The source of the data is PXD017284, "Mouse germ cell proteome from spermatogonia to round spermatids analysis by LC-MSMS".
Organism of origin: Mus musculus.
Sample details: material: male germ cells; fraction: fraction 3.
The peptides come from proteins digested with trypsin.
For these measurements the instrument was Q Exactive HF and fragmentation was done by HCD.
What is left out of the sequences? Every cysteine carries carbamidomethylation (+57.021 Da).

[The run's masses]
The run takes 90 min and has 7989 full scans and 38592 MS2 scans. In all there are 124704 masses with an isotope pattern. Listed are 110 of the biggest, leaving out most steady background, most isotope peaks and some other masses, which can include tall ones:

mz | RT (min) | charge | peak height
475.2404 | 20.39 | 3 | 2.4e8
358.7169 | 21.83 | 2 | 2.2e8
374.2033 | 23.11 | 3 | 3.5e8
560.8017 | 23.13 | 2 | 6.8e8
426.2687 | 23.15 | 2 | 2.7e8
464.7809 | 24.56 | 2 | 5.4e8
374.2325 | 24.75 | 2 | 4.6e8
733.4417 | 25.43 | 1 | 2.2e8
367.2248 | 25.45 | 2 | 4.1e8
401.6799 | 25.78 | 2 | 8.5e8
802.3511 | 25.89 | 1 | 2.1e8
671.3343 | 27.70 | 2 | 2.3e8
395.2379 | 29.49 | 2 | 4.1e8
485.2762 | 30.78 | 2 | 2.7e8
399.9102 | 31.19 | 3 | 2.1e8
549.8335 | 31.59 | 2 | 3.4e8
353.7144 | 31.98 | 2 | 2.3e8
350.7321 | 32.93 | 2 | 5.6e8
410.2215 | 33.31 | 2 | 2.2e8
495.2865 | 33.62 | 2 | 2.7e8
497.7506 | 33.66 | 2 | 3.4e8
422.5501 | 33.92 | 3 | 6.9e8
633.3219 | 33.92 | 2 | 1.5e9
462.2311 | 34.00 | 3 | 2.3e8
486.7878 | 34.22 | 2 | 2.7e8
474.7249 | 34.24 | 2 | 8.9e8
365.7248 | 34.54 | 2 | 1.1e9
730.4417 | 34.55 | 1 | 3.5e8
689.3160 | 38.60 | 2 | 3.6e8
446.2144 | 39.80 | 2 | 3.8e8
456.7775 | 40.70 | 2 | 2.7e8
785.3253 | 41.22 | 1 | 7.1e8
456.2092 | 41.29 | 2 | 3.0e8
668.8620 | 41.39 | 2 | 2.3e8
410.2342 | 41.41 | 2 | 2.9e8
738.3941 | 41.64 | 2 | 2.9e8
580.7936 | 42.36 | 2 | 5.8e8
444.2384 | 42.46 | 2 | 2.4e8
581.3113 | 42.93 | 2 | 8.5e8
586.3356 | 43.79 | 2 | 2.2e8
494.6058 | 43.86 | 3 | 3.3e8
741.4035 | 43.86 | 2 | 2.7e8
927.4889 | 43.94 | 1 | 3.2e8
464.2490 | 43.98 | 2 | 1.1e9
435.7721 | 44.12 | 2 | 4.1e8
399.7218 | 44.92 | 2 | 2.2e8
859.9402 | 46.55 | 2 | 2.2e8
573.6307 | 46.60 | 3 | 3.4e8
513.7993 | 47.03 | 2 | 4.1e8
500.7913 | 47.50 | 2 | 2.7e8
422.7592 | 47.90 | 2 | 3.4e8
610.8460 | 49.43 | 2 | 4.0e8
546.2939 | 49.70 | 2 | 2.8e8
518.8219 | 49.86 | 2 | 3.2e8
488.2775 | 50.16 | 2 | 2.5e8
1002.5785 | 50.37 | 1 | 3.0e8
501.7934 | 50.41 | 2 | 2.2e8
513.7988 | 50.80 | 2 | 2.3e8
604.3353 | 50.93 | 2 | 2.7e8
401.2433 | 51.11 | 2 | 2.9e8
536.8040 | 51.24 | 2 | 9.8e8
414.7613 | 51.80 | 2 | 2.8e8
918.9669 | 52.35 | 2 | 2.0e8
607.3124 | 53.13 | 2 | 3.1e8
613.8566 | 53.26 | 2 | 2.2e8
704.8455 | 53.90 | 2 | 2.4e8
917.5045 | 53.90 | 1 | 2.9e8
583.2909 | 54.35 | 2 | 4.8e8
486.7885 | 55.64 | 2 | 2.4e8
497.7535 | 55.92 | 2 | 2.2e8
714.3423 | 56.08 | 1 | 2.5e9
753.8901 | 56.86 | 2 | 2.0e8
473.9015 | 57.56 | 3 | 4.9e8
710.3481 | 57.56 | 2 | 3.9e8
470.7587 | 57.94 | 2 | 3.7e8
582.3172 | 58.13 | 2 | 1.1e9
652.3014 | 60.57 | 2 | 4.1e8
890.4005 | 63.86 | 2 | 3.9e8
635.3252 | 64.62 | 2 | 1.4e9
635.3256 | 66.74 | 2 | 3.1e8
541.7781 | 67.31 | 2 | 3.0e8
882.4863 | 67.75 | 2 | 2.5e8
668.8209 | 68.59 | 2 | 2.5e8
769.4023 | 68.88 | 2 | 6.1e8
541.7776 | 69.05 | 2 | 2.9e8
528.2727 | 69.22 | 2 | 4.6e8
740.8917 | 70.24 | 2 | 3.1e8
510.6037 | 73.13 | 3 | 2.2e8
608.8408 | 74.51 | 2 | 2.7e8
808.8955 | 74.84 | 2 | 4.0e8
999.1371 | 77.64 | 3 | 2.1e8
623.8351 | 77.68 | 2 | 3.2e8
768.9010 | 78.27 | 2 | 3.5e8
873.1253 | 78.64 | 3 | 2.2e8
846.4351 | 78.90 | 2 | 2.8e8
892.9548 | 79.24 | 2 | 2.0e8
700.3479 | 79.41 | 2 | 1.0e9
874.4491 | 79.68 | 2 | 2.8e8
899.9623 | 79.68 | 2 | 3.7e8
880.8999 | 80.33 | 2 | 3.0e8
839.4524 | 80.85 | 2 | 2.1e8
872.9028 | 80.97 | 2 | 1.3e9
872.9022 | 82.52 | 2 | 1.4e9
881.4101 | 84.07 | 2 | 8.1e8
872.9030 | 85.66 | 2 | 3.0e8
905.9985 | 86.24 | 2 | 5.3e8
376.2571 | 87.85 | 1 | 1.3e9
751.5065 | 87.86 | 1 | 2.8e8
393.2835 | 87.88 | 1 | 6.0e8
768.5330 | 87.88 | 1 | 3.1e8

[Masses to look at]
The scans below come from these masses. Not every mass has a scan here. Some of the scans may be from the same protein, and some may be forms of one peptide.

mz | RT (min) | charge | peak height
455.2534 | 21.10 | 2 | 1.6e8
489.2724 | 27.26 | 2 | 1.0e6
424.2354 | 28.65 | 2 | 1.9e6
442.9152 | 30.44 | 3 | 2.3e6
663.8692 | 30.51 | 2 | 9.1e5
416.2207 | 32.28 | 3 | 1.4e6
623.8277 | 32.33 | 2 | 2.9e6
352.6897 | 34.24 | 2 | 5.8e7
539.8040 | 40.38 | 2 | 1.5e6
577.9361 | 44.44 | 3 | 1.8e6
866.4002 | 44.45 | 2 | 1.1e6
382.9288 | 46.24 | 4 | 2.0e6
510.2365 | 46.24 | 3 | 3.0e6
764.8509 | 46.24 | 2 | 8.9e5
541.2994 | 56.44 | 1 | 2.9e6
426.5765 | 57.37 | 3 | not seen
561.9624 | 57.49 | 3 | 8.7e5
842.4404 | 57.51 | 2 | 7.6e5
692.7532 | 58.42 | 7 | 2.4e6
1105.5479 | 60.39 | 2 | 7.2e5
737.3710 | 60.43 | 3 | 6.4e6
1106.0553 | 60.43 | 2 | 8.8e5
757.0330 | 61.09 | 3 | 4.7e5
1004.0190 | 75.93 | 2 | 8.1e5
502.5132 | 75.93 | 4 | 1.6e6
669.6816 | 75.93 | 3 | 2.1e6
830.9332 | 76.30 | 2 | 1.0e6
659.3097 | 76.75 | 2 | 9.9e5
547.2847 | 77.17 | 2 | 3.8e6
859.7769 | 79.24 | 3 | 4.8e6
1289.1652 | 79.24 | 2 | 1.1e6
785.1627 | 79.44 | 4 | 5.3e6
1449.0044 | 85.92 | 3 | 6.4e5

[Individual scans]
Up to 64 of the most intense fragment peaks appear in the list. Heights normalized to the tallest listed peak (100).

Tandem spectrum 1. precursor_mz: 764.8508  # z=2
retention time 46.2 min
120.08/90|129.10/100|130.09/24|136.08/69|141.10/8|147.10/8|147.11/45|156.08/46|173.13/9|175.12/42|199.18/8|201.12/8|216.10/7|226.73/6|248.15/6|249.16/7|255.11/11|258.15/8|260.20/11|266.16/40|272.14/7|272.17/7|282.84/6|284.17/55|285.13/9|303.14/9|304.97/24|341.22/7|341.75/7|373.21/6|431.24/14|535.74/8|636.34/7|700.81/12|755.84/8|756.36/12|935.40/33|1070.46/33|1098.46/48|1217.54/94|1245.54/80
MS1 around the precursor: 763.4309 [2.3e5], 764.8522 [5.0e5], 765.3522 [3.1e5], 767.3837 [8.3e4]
Peptide call: MGFRDEAAGYFHK
ID confidence: very likely
Labelled peaks: 147.11 = y1 | 284.17 = y2 | 431.24 = y3 | 935.40 = b9 | 1098.46 = b10 | 1245.54 = b11 | 129.10 = y1-H2O | 130.09 = y1-NH3 | 266.16 = y2-H2O | 1070.46 = a10 | 1217.54 = a11 | 755.84 = precursor-H2O 2+ | 272.14 = int. RD | 285.13 = int. FH | 120.08 = imm. F | 136.08 = imm. Y

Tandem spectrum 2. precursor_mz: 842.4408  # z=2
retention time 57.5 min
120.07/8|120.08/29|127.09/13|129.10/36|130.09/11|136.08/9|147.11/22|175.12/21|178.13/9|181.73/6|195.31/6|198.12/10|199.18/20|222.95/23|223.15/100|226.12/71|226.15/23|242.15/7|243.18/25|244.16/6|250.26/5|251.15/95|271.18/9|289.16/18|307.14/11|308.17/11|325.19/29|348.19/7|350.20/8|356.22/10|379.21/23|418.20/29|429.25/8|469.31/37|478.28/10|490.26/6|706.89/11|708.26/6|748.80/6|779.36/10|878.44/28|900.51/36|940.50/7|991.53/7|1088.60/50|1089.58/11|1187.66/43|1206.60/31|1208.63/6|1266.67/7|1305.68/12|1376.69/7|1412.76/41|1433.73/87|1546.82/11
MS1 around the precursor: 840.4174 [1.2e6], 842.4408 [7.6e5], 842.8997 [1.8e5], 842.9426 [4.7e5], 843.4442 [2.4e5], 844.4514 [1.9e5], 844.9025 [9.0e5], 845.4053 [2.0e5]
Peptide call: HLGAVNTIVFVDENR
ID confidence: near certain
Labelled peaks: 175.12 = y1 | 289.16 = y2 | 418.20 = y3 | 779.36 = y6 | 878.44 = y7 | 991.53 = y8 | 1206.60 = y10 | 1305.68 = y11 | 1376.69 = y12 | 1433.73 = y13 | 1546.82 = y14 | 251.15 = b2 | 308.17 = b3 | 379.21 = b4 | 478.28 = b5 | 1266.67 = b12 | 223.15 = a2 | 242.15 = int. LGA | 120.08 = imm. F

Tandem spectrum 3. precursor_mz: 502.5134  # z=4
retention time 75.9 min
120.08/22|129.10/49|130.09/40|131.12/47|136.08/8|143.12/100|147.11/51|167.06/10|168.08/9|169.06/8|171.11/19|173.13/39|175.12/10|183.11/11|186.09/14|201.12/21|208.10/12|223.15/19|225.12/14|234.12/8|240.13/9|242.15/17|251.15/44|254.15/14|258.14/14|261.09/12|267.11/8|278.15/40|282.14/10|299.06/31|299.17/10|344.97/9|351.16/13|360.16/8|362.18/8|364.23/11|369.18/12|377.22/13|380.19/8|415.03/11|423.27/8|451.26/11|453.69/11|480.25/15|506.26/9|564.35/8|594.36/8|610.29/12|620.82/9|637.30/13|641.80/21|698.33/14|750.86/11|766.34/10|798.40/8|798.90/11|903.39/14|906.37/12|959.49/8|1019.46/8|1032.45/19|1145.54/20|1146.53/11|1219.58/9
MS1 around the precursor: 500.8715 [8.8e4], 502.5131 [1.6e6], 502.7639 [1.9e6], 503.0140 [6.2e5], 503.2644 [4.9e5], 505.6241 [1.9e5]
Peptide call: IQGISILHLEHEMEVMK
ID confidence: near certain
Labelled peaks: 147.11 = y1 | 278.15 = y2 | 377.22 = y3 | 506.26 = y4 | 637.30 = y5 | 766.34 = y6 | 903.39 = y7 | 1032.45 = y8 | 1145.54 = y9 | 641.80 = y10 2+ | 698.33 = y11 2+ | 798.40 = y13 2+ | 242.15 = b2 | 299.17 = b3 | 129.10 = y1-H2O | 130.09 = y1-NH3 | 225.12 = b2-NH3 | 282.14 = b3-NH3 | 594.36 = b6-H2O | 240.13 = int. GIS-H2O | 258.14 = int. GIS | 360.16 = int. MEV | 362.18 = int. HLE-H2O | 364.23 = int. ILH | 380.19 = int. HLE | 451.26 = int. SILH | 798.90 = y13 2+ isotope

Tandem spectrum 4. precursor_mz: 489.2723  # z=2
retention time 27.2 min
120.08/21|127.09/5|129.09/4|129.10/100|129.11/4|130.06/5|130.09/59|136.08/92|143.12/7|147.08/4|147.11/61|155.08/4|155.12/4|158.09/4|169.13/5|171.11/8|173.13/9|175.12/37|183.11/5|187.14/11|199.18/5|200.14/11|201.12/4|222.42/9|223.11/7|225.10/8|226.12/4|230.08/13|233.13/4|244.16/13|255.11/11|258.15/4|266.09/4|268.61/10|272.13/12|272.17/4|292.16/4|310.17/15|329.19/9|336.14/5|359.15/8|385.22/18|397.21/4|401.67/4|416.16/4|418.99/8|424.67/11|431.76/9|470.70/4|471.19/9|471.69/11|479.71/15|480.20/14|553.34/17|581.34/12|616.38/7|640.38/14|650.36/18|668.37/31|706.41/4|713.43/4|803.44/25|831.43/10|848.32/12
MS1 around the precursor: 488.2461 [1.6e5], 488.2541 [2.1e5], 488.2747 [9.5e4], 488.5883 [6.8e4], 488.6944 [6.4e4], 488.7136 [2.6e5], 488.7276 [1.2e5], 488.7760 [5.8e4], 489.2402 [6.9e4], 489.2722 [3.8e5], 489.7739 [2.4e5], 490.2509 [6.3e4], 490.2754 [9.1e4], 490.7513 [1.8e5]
Peptide call: DRIPVSYK
ID confidence: near certain
Labelled peaks: 147.11 = y1 | 310.17 = y2 | 397.21 = y3 | 706.41 = y6 | 431.76 = y7 2+ | 272.13 = b2 | 385.22 = b3 | 581.34 = b5 | 668.37 = b6 | 831.43 = b7 | 129.10 = y1-H2O | 130.09 = y1-NH3 | 292.16 = y2-H2O | 255.11 = b2-NH3 | 233.13 = b4-NH3 2+ | 650.36 = b6-H2O | 553.34 = a5 | 640.38 = a6 | 803.44 = a7 | 129.11 = imm. R | 136.08 = imm. Y

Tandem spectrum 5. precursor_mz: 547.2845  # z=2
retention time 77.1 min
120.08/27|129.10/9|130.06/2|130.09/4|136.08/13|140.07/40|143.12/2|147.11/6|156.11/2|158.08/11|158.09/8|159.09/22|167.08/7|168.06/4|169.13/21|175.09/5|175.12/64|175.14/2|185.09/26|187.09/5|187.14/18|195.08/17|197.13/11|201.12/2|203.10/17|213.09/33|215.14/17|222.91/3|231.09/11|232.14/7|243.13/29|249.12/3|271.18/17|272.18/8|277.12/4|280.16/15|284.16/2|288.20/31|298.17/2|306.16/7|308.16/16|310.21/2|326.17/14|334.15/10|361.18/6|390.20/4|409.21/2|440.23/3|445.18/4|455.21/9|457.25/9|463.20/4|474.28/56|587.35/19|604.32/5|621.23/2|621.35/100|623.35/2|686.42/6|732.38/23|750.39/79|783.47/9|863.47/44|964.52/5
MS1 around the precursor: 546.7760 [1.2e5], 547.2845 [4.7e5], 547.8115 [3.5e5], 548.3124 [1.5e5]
Peptide call: ETLEFWLR
ID confidence: near certain
Labelled peaks: 175.12 = y1 | 288.20 = y2 | 474.28 = y3 | 621.35 = y4 | 750.39 = y5 | 863.47 = y6 | 964.52 = y7 | 231.09 = b2 | 158.09 = y1-NH3 | 271.18 = y2-NH3 | 457.25 = y3-NH3 | 604.32 = y4-NH3 | 732.38 = y5-H2O | 213.09 = b2-H2O | 326.17 = b3-H2O | 455.21 = b4-H2O | 203.10 = a2 | 187.14 = int. TL-CO | 197.13 = int. TL-H2O | 215.14 = int. TL | 243.13 = int. LE | 249.12 = int. EF-CO | 277.12 = int. EF | 306.16 = int. FW-CO | 334.15 = int. FW | 390.20 = int. LEF | 445.18 = int. EFW-H2O | 463.20 = int. EFW | 120.08 = imm. F | 159.09 = imm. W

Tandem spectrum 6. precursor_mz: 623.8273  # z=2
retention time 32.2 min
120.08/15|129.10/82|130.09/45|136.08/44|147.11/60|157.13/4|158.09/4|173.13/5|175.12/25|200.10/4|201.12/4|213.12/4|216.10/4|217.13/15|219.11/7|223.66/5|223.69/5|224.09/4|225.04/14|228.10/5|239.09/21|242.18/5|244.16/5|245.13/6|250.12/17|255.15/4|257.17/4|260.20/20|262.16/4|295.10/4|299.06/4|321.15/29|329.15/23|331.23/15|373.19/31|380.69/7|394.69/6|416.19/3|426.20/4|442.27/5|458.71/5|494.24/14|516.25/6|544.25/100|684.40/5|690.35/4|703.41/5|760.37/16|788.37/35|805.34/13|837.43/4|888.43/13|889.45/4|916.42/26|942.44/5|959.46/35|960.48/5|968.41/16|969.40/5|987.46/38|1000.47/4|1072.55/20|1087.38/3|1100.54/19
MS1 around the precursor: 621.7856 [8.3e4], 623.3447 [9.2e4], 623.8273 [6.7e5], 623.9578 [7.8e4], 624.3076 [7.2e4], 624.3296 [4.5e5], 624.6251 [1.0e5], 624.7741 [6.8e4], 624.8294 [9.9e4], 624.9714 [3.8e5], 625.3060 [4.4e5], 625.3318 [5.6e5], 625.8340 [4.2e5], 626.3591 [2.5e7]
Peptide call: RGDSQPFQALK
ID confidence: near certain
Labelled peaks: 147.11 = y1 | 260.20 = y2 | 331.23 = y3 | 703.41 = y6 | 329.15 = b3 | 416.19 = b4 | 544.25 = b5 | 321.15 = b6 2+ | 788.37 = b7 | 394.69 = b7 2+ | 916.42 = b8 | 458.71 = b8 2+ | 987.46 = b9 | 494.24 = b9 2+ | 1100.54 = b10 | 129.10 = y1-H2O | 130.09 = y1-NH3 | 242.18 = y2-H2O | 442.27 = y4-NH3 | 1072.55 = y10-H2O | 516.25 = a5 | 760.37 = a7 | 888.43 = a8 | 959.46 = a9 | 200.10 = int. QA | 216.10 = int. SQ | 217.13 = int. PF-CO | 245.13 = int. PF | 373.19 = int. QPF | 120.08 = imm. F

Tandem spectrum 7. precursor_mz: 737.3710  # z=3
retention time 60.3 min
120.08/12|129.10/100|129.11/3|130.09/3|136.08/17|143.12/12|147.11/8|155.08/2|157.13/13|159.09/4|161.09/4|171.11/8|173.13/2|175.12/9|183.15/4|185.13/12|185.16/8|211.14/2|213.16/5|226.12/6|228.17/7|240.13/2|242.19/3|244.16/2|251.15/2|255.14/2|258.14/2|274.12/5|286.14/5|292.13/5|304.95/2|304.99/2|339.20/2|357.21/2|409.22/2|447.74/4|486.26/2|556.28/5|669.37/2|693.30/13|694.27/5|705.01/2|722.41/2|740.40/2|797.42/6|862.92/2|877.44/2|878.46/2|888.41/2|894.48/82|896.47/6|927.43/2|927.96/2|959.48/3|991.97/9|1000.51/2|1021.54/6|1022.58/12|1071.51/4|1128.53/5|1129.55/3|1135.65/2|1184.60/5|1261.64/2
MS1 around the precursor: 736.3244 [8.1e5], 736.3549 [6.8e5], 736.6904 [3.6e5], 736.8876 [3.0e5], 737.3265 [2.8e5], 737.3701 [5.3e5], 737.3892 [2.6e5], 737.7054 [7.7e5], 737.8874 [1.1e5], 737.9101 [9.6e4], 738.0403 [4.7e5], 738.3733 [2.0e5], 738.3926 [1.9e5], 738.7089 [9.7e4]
Peptide call: VKEEDDSANSLKPGALFFSR
ID confidence: near certain
Labelled peaks: 175.12 = y1 | 409.22 = y3 | 556.28 = y4 | 669.37 = y5 | 740.40 = y6 | 797.42 = y7 | 894.48 = y8 | 447.74 = y8 2+ | 1022.58 = y9 | 1135.65 = y10 | 862.92 = y16 2+ | 927.43 = y17 2+ | 991.97 = y18 2+ | 228.17 = b2 | 357.21 = b3 | 877.44 = y8-NH3 | 211.14 = b2-NH3 | 339.20 = b3-H2O | 226.12 = int. PGA | 486.26 = int. PGALF | 120.08 = imm. F | 129.11 = imm. R

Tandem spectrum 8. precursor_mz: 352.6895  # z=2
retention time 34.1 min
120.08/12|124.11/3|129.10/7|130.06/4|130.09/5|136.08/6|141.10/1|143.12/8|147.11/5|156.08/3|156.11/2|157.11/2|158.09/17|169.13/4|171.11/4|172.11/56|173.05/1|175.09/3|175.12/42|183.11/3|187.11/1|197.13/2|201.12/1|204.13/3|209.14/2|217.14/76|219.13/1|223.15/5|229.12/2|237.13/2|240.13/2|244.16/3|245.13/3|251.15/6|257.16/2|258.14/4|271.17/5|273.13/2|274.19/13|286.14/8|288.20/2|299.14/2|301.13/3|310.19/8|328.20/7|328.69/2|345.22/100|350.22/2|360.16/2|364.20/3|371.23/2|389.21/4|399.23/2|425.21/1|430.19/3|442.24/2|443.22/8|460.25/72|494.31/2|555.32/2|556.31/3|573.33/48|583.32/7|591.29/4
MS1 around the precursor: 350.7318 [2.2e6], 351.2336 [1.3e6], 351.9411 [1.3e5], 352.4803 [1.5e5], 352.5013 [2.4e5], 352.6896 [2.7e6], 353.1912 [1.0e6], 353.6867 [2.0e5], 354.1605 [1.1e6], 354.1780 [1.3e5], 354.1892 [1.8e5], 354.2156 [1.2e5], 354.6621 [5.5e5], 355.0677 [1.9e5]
Peptide call: MLGAGGAK
ID confidence: toss-up
Alternative assignments: MLAGNAK (long shot)
Labelled peaks (best match): 147.11 = y1 | 460.25 = y6 | 573.33 = y7 | 245.13 = b2 | 129.10 = y1-H2O | 130.09 = y1-NH3 | 201.12 = y2-NH3 | 257.16 = y3-H2O | 258.14 = y3-NH3 | 443.22 = y6-NH3 | 556.31 = y7-NH3 | 217.14 = a2

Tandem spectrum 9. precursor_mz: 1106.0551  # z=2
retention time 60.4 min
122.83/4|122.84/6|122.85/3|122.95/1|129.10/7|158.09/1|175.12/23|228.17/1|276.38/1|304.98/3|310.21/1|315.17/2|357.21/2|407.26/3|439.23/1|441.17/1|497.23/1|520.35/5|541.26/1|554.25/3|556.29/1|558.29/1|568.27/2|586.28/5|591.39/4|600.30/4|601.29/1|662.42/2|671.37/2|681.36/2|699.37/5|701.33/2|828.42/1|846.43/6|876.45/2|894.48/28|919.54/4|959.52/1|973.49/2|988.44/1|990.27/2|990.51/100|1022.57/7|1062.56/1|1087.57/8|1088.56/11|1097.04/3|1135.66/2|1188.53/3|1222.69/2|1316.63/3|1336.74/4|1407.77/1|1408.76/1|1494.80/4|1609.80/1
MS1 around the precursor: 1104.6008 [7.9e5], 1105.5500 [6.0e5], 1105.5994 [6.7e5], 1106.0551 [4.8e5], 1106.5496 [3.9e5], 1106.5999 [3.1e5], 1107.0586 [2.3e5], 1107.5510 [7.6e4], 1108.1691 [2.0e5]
Peptide call: VKEEDDSANSLKPGALFFSR selected as M+1
ID confidence: near certain
Labelled peaks: 175.12 = y1 | 556.29 = y4 | 894.48 = y8 | 1022.57 = y9 | 1135.66 = y10 | 1222.69 = y11 | 1336.74 = y12 | 1407.77 = y13 | 1494.80 = y14 | 228.17 = b2 | 357.21 = b3 | 1188.53 = b11 | 1316.63 = b12 | 158.09 = y1-NH3 | 1097.04 = precursor-NH3 2+ | 315.17 = int. NSL

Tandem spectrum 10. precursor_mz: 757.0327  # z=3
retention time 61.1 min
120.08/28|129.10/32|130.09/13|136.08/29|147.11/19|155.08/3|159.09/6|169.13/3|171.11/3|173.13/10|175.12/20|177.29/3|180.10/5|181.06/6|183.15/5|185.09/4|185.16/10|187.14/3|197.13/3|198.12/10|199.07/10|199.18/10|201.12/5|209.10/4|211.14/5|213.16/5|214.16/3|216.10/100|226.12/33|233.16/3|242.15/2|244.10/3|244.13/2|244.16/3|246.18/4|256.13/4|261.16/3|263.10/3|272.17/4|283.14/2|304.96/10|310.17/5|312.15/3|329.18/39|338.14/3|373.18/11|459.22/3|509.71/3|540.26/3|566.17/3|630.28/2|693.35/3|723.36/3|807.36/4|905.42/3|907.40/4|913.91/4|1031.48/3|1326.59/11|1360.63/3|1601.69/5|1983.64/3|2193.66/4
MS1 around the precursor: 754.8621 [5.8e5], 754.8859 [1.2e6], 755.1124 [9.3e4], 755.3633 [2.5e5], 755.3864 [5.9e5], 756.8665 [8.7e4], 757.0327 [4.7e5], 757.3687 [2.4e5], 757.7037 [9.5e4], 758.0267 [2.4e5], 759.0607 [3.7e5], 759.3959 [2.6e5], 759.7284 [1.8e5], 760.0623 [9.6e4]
Peptide call: SQIIPQFQGNTFTHETEYK selected as M+1
ID confidence: very likely
Labelled peaks: 147.11 = y1 | 310.17 = y2 | 540.26 = y4 | 1326.59 = y11 | 913.91 = y15 2+ | 216.10 = b2 | 329.18 = b3 | 129.10 = y1-H2O | 130.09 = y1-NH3 | 199.07 = b2-NH3 | 312.15 = b3-NH3 | 183.15 = int. IP-CO | 198.12 = int. PQ-CO | 211.14 = int. IP | 214.16 = int. QI-CO | 226.12 = int. PQ | 242.15 = int. QI | 373.18 = int. PQF | 120.08 = imm. F | 136.08 = imm. Y

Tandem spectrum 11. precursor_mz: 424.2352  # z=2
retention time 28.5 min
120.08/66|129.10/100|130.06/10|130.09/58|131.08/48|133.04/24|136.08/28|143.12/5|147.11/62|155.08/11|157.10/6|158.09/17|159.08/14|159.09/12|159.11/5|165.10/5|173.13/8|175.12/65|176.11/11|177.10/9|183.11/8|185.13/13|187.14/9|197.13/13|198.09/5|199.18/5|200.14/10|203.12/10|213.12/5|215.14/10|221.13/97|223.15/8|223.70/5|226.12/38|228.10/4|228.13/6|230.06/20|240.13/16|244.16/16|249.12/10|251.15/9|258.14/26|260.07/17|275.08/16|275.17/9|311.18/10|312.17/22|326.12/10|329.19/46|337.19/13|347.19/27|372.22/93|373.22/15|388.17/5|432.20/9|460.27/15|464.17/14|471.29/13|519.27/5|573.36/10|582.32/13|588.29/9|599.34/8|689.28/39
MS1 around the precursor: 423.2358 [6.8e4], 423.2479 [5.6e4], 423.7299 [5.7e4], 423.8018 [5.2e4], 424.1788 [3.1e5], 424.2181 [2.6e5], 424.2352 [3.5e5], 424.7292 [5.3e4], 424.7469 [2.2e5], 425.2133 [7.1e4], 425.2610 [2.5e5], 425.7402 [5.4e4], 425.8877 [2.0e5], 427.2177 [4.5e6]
Peptide call: TFQVPQK
ID confidence: very likely
Labelled peaks: 147.11 = y1 | 275.17 = y2 | 372.22 = y3 | 471.29 = y4 | 249.12 = b2 | 129.10 = y1-H2O | 130.09 = y1-NH3 | 258.14 = y2-NH3 | 582.32 = y5-NH3 | 221.13 = a2 | 120.08 = imm. F
Probable co-eluting peptide: CNLLAEK (2+, m/z 424.22): 275.08 = b2 | 347.19 = y3 | 388.17 = b3 | 460.27 = y4 | 573.36 = y5

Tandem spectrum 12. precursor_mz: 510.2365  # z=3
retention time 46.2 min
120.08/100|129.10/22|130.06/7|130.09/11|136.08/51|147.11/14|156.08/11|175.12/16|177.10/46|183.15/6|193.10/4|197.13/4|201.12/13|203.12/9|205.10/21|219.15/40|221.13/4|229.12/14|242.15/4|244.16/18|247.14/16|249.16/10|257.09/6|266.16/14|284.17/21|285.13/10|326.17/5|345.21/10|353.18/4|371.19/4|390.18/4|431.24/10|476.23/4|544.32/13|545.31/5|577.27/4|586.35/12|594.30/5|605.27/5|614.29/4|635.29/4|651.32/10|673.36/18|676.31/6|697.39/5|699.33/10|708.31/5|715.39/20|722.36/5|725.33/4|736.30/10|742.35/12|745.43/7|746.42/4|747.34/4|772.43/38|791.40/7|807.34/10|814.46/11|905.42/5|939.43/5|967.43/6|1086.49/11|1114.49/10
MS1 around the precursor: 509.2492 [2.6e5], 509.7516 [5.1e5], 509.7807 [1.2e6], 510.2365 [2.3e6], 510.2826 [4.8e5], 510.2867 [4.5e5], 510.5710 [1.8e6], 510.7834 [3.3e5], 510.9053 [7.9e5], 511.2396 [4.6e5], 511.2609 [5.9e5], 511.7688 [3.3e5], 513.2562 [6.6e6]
Same neutral mass as scan 1, in a different charge state and at about the same time. The peaks in common include scan 1's y1, y2 and y3.
Peptide call: MGFRDEAAGYFHK
ID confidence: near certain
Labelled peaks: 147.11 = y1 | 284.17 = y2 | 431.24 = y3 | 594.30 = y4 | 651.32 = y5 | 326.17 = y5 2+ | 722.36 = y6 | 699.33 = y12 2+ | 736.30 = b6 | 807.34 = b7 | 129.10 = y1-H2O | 130.09 = y1-NH3 | 266.16 = y2-H2O | 577.27 = y4-NH3 | 905.42 = y8-NH3 | 708.31 = a6 | 120.08 = imm. F | 136.08 = imm. Y

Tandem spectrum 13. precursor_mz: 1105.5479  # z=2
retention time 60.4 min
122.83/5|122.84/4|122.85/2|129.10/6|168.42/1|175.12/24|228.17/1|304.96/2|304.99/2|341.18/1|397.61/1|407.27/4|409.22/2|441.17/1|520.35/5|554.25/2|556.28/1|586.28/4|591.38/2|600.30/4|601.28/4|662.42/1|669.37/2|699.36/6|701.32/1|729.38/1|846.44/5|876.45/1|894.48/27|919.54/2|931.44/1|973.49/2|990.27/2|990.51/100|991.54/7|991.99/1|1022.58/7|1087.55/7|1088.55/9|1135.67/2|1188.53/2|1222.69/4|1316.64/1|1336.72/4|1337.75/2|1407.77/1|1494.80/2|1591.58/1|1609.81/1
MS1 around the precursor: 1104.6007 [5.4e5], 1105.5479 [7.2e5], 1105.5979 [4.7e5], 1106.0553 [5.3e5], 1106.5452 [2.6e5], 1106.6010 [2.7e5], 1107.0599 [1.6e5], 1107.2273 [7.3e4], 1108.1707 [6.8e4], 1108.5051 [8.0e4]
Same neutral mass as scan 7, at another charge and at about the same time. The peaks in common include scan 7's b2, y1, y3, y4, y5, y8, y9 and y10.
Peptide call: VKEEDDSANSLKPGALFFSR
ID confidence: near certain
Labelled peaks: 175.12 = y1 | 409.22 = y3 | 556.28 = y4 | 669.37 = y5 | 894.48 = y8 | 1022.58 = y9 | 1135.67 = y10 | 1222.69 = y11 | 1336.72 = y12 | 1407.77 = y13 | 1494.80 = y14 | 1609.81 = y15 | 228.17 = b2 | 601.28 = b5 | 1188.53 = b11 | 1316.64 = b12

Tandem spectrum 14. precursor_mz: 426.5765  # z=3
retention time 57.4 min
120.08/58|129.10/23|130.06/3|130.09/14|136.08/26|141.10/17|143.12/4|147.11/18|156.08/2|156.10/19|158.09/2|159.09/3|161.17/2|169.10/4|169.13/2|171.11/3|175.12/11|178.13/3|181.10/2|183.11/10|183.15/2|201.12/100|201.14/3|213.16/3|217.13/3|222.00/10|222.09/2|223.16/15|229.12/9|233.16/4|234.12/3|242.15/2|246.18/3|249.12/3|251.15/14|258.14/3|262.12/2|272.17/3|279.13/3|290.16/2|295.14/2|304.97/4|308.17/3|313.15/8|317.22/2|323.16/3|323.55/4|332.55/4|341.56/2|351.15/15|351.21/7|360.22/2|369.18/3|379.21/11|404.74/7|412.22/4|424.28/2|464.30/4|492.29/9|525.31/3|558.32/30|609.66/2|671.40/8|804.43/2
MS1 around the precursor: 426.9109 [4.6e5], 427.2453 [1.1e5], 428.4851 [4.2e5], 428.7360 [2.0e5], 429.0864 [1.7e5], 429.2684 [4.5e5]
Peptide call: DIAGIHLPTNVK
ID confidence: near certain
Labelled peaks: 147.11 = y1 | 246.18 = y2 | 360.22 = y3 | 558.32 = y5 | 671.40 = y6 | 404.74 = y7 2+ | 525.31 = y10 2+ | 229.12 = b2 | 129.10 = y1-H2O | 130.09 = y1-NH3 | 201.12 = a2 | 242.15 = int. IAG | 295.14 = int. PTN-H2O | 308.17 = int. GIH | 313.15 = int. PTN | 379.21 = int. AGIH | 412.22 = int. PTNV

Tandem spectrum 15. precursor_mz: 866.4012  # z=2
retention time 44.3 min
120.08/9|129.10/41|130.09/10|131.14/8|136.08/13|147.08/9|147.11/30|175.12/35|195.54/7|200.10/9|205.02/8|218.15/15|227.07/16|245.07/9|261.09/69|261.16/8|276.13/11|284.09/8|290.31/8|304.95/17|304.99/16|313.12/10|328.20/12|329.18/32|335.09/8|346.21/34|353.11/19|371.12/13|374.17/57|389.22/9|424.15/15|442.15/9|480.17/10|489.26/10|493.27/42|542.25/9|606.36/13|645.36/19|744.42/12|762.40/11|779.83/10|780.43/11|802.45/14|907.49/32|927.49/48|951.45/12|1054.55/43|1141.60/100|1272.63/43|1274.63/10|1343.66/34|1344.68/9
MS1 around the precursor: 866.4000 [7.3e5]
Peptide call: EDGSAMSFYVRPSSAK
ID confidence: near certain
Labelled peaks: 147.11 = y1 | 218.15 = y2 | 489.26 = y5 | 645.36 = y6 | 744.42 = y7 | 907.49 = y8 | 1054.55 = y9 | 1141.60 = y10 | 1272.63 = y11 | 1343.66 = y12 | 245.07 = b2 | 129.10 = y1-H2O | 130.09 = y1-NH3 | 227.07 = b2-H2O | 284.09 = b3-H2O | 371.12 = b4-H2O | 442.15 = b5-H2O | 120.08 = imm. F | 136.08 = imm. Y

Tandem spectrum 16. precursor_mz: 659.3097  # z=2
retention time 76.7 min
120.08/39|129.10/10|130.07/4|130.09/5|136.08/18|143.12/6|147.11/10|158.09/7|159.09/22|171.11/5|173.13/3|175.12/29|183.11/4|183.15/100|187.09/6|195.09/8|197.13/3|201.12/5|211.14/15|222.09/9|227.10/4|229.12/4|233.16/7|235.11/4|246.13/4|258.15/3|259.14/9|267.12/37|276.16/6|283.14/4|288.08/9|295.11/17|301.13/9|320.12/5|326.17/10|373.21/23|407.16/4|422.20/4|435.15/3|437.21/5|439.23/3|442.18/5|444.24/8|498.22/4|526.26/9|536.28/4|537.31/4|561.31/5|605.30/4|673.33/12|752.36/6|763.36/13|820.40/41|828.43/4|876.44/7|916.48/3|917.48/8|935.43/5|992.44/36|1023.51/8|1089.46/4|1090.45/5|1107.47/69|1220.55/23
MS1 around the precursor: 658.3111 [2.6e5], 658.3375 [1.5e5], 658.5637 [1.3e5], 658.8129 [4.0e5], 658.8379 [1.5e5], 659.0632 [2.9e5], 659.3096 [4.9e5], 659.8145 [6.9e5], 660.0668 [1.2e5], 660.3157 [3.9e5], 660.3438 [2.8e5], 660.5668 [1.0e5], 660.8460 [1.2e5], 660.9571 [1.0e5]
Peptide call: MYFLGFDAPEK
ID confidence: near certain
Labelled peaks: 147.11 = y1 | 373.21 = y3 | 444.24 = y4 | 763.36 = y7 | 876.44 = y8 | 1023.51 = y9 | 295.11 = b2 | 442.18 = b3 | 129.10 = y1-H2O | 130.09 = y1-NH3 | 258.15 = y2-H2O | 267.12 = a2 | 320.12 = int. GFD | 120.08 = imm. F | 136.08 = imm. Y

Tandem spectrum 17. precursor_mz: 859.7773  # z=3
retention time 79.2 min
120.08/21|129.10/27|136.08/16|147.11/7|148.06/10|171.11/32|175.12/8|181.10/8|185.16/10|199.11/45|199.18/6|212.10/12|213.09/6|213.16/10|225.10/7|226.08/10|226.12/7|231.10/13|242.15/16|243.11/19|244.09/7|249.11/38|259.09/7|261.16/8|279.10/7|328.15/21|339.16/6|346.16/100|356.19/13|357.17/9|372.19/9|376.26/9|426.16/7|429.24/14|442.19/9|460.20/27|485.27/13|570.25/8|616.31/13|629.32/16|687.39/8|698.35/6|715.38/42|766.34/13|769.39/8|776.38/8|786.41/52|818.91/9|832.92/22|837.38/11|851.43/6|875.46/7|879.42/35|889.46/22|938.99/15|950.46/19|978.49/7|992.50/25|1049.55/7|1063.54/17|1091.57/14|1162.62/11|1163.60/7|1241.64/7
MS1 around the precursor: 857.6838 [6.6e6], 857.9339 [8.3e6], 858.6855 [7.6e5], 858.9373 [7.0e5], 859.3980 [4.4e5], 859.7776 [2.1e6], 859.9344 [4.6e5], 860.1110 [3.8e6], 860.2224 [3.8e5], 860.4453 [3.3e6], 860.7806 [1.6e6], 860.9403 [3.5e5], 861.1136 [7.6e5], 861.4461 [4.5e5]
Peptide call: KNEIMVAPDKDYFLIVIQNPTE
ID confidence: near certain
Labelled peaks: 148.06 = y1 | 249.11 = y2 | 346.16 = y3 | 460.20 = y4 | 372.19 = b3 | 485.27 = b4 | 616.31 = b5 | 715.38 = b6 | 786.41 = b7 | 776.38 = b13 2+ | 832.92 = b14 2+ | 889.46 = b15 2+ | 938.99 = b16 2+ | 231.10 = y2-H2O | 328.15 = y3-H2O | 442.19 = y4-H2O | 570.25 = y5-H2O | 226.12 = b2-NH3 | 698.35 = b6-NH3 | 769.39 = b7-NH3 | 687.39 = a6 | 171.11 = int. VA | 181.10 = int. PT-H2O | 185.16 = int. IV-CO | 199.11 = int. PT | 212.10 = int. NP | 213.09 = int. PD | 213.16 = int. IV | 226.08 = int. NE-H2O | 242.15 = int. IQ | 243.11 = int. QN | 244.09 = int. NE | 261.16 = int. FL | 279.10 = int. DY | 339.16 = int. NEI-H2O | 356.19 = int. IQN | 357.17 = int. NEI | 766.34 = int. PDKDYF | 120.08 = imm. F | 136.08 = imm. Y

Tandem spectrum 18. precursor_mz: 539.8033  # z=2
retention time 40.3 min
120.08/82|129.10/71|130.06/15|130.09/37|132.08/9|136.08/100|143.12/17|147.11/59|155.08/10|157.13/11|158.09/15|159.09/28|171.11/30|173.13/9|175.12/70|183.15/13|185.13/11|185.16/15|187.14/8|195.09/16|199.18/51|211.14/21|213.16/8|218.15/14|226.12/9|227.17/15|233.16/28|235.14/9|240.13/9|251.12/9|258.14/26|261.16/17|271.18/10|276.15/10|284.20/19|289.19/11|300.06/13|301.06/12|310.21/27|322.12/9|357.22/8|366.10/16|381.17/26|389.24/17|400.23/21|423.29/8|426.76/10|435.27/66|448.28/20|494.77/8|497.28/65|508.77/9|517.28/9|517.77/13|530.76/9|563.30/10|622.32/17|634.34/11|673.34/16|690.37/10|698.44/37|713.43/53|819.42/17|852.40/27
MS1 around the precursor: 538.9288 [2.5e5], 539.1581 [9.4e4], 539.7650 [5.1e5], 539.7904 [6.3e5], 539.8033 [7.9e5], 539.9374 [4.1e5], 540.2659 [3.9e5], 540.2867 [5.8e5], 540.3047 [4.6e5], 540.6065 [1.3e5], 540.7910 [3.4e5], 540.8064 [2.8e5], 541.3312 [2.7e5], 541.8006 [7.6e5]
Peptide call: WGHPLVIEK
ID confidence: near certain
Labelled peaks: 147.11 = y1 | 276.15 = y2 | 389.24 = y3 | 698.44 = y6 | 381.17 = b3 | 690.37 = b6 | 129.10 = y1-H2O | 130.09 = y1-NH3 | 258.14 = y2-H2O | 159.09 = imm. W

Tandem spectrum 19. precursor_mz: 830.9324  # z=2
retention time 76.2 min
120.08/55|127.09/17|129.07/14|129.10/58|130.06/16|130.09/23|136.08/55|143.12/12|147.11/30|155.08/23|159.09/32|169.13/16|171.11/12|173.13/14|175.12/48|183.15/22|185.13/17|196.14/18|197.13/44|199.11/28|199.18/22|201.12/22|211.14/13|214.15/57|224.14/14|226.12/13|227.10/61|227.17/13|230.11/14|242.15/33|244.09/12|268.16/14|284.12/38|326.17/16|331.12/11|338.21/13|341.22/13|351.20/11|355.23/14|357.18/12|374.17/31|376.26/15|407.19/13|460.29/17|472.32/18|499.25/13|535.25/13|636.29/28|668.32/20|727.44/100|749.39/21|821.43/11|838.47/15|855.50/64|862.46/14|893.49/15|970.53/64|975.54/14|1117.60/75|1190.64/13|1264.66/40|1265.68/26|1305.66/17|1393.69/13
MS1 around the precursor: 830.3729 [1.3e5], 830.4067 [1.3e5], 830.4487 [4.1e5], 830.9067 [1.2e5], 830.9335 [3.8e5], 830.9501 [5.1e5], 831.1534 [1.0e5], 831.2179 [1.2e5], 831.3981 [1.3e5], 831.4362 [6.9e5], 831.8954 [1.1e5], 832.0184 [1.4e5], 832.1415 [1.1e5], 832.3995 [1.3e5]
Peptide call: LGPEFFDQPAVTLAR
ID confidence: near certain
Labelled peaks: 175.12 = y1 | 460.29 = y4 | 727.44 = y7 | 855.50 = y8 | 970.53 = y9 | 1117.60 = y10 | 1264.66 = y11 | 1393.69 = y12 | 171.11 = b2 | 268.16 = b3 | 838.47 = y8-NH3 | 143.12 = a2 | 284.12 = int. GPE | 374.17 = int. PEF | 120.08 = imm. F
Probable co-eluting peptide: QLLSNELLLTQMEK (2+, m/z 830.45): 147.11 = y1 | 242.15 = b2 | 355.23 = b3 | 407.19 = y3 | 535.25 = y4 | 749.39 = y6 | 1305.66 = y11

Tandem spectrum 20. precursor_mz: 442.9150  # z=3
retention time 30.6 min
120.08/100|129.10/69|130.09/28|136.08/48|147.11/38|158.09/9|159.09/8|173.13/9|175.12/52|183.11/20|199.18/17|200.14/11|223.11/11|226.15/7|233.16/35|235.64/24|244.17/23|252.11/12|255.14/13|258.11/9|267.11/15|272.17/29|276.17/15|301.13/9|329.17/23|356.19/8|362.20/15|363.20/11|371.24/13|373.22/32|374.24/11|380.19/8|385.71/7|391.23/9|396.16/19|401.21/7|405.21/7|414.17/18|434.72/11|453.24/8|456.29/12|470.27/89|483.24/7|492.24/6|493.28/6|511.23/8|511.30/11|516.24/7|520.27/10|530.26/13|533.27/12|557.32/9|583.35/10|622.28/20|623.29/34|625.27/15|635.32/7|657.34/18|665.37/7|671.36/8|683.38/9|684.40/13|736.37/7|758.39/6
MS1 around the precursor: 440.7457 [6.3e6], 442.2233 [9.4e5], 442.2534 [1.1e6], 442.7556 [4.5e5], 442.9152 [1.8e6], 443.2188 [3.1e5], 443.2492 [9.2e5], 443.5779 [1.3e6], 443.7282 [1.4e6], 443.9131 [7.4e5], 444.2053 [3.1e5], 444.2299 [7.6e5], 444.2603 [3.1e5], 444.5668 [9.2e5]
Peptide call: SGKQEITLPPTR
ID confidence: near certain
Labelled peaks: 175.12 = y1 | 276.17 = y2 | 373.22 = y3 | 470.27 = y4 | 235.64 = y4 2+ | 583.35 = y5 | 684.40 = y6 | 401.21 = b4 | 530.26 = b5 | 158.09 = y1-NH3 | 356.19 = y3-NH3 | 453.24 = y4-NH3 | 255.14 = b3-H2O
Probable co-eluting peptide: QSNWVPR (2+, m/z 443.73): 272.17 = y2 | 371.24 = y3 | 557.32 = y4 | 671.36 = y5 | 758.39 = y6

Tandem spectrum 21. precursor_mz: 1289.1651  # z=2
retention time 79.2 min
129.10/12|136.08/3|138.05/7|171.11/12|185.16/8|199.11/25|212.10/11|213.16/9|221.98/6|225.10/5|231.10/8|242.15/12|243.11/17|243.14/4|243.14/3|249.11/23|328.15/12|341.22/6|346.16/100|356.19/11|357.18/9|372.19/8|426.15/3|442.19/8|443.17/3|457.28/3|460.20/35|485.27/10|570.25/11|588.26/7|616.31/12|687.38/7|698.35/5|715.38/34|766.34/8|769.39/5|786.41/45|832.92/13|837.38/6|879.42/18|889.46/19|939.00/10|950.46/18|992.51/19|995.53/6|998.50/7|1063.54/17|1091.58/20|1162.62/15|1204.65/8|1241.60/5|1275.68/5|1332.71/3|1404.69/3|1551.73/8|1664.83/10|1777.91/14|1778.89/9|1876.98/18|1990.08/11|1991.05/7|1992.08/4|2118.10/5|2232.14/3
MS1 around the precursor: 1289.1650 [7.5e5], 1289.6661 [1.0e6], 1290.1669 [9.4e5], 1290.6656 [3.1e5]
The same neutral mass as scan 17, in a different charge state and at about the same time. The peaks in common include that scan's b6, b7, b14 2+, b15 2+, b16 2+, y2, y3 and y4.
Peptide call: KNEIMVAPDKDYFLIVIQNPTE
ID confidence: near certain
Labelled peaks: 249.11 = y2 | 346.16 = y3 | 460.20 = y4 | 588.26 = y5 | 243.14 = b2 | 372.19 = b3 | 485.27 = b4 | 616.31 = b5 | 715.38 = b6 | 786.41 = b7 | 998.50 = b9 | 1241.60 = b11 | 1404.69 = b12 | 1551.73 = b13 | 1664.83 = b14 | 832.92 = b14 2+ | 1777.91 = b15 | 889.46 = b15 2+ | 1876.98 = b16 | 939.00 = b16 2+ | 1990.08 = b17 | 995.53 = b17 2+ | 2118.10 = b18 | 2232.14 = b19 | 231.10 = y2-H2O | 328.15 = y3-H2O | 442.19 = y4-H2O | 443.17 = y4-NH3 | 570.25 = y5-H2O | 698.35 = b6-NH3 | 769.39 = b7-NH3 | 457.28 = a4 | 171.11 = int. VA | 185.16 = int. IV-CO | 199.11 = int. PT | 212.10 = int. NP | 213.16 = int. IV | 242.15 = int. IQ | 243.11 = int. QN | 341.22 = int. VIQ | 356.19 = int. IQN | 357.18 = int. NEI | 766.34 = int. PDKDYF | 136.08 = imm. Y

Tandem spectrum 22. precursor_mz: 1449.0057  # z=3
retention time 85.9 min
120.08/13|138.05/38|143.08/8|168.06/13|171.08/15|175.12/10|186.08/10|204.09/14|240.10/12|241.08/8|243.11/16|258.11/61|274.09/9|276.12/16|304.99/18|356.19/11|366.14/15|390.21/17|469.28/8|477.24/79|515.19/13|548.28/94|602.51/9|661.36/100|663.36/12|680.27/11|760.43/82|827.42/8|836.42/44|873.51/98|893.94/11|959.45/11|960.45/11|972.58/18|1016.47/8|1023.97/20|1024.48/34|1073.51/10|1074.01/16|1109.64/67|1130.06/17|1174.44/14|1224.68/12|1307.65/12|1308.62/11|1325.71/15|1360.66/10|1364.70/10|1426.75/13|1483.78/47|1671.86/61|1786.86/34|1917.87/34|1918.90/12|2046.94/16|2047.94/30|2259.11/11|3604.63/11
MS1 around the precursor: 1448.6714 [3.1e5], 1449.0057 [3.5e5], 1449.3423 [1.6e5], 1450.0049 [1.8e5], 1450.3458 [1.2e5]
Peptide call: STSMSGFSNTEEEQTLNQLLVEMDGMGTTDHVIVLASTNR selected as M+2
ID confidence: very likely
Labelled peaks: 175.12 = y1 | 390.21 = y3 | 477.24 = y4 | 548.28 = y5 | 661.36 = y6 | 760.43 = y7 | 873.51 = y8 | 972.58 = y9 | 1109.64 = y10 | 1224.68 = y11 | 1325.71 = y12 | 663.36 = y12 2+ | 1426.75 = y13 | 1483.78 = y14 | 1671.86 = y16 | 836.42 = y16 2+ | 1786.86 = y17 | 893.94 = y17 2+ | 959.45 = y18 2+ | 2046.94 = y19 | 1023.97 = y19 2+ | 1073.51 = y20 2+ | 2259.11 = y21 | 1130.06 = y21 2+ | 1307.65 = y24 2+ | 276.12 = b3 | 827.42 = y16-H2O 2+ | 171.08 = b2-H2O | 258.11 = b3-H2O | 680.27 = b7-H2O | 243.11 = int. NQ | 356.19 = int. LNQ | 469.28 = int. LNQL | 120.08 = imm. F | 1024.48 = y19 2+ isotope | 1074.01 = y20 2+ isotope | 2047.94 = y19 isotope

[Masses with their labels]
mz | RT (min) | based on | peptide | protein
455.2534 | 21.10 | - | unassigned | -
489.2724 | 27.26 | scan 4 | DRIPVSYK | Spg7
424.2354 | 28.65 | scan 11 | TFQVPQK | Brwd1
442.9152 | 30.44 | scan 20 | SGKQEITLPPTR | Mcam
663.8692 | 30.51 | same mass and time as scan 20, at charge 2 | SGKQEITLPPTR | Mcam
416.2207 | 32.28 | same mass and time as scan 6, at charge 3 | RGDSQPFQALK | Wac
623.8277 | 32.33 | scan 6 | RGDSQPFQALK | Wac
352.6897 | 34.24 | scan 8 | MLGAGGAK (only a guess) | -
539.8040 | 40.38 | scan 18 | WGHPLVIEK | Acad11
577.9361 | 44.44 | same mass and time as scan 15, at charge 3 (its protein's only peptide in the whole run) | EDGSAMSFYVRPSSAK | Terf2ip (rests on one peptide)
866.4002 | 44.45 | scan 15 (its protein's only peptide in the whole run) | EDGSAMSFYVRPSSAK | Terf2ip (rests on one peptide)
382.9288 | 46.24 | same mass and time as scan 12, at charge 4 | MGFRDEAAGYFHK | Prmt9
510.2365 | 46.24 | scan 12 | MGFRDEAAGYFHK | Prmt9
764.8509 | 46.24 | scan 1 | MGFRDEAAGYFHK | Prmt9
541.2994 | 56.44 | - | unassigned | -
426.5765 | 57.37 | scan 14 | DIAGIHLPTNVK | Prmt9
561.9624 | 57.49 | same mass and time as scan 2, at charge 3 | HLGAVNTIVFVDENR | Cdc40
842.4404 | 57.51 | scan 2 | HLGAVNTIVFVDENR | Cdc40
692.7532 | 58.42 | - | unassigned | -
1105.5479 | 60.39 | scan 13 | VKEEDDSANSLKPGALFFSR | Xrcc1
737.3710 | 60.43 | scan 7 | VKEEDDSANSLKPGALFFSR | Xrcc1
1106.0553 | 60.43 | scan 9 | VKEEDDSANSLKPGALFFSR selected as M+1 | Xrcc1
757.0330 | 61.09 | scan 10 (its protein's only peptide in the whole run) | SQIIPQFQGNTFTHETEYK selected as M+1 | Mdm1 (rests on one peptide)
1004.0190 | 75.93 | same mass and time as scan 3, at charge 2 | IQGISILHLEHEMEVMK | Prmt9
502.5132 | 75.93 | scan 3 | IQGISILHLEHEMEVMK | Prmt9
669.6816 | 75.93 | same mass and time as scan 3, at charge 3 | IQGISILHLEHEMEVMK | Prmt9
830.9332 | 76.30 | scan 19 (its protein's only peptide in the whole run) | LGPEFFDQPAVTLAR | Mpg (rests on one peptide)
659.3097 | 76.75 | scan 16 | MYFLGFDAPEK | Brwd1
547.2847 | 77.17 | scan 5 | ETLEFWLR | Prmt9
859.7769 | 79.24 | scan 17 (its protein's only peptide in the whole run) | KNEIMVAPDKDYFLIVIQNPTE | Dynlrb1 (rests on one peptide)
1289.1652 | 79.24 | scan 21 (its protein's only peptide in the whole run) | KNEIMVAPDKDYFLIVIQNPTE | Dynlrb1 (rests on one peptide)
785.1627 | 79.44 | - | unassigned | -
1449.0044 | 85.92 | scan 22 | STSMSGFSNTEEEQTLNQLLVEMDGMGTTDHVIVLASTNR selected as M+2 | Spg7

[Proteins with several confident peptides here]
- Scans 1, 3, 5, 12 and 14: 4 peptides of Protein arginine N-methyltransferase 9 (Prmt9, Q3U3W5). These scans cover residues 114-126, 323-334, 466-482 and 632-639 of its 846 residues.
- Scans 4 and 22: 2 peptides of Mitochondrial inner membrane m-AAA protease component paraplegin (Spg7, Q3ULF4). These scans cover residues 239-246 and 418-457 of its 781 residues.
- Scans 11 and 16: 2 peptides of Bromodomain and WD repeat-containing protein 1 (Brwd1, Q921C3). These scans cover residues 350-360 and 778-784 of its 2304 residues.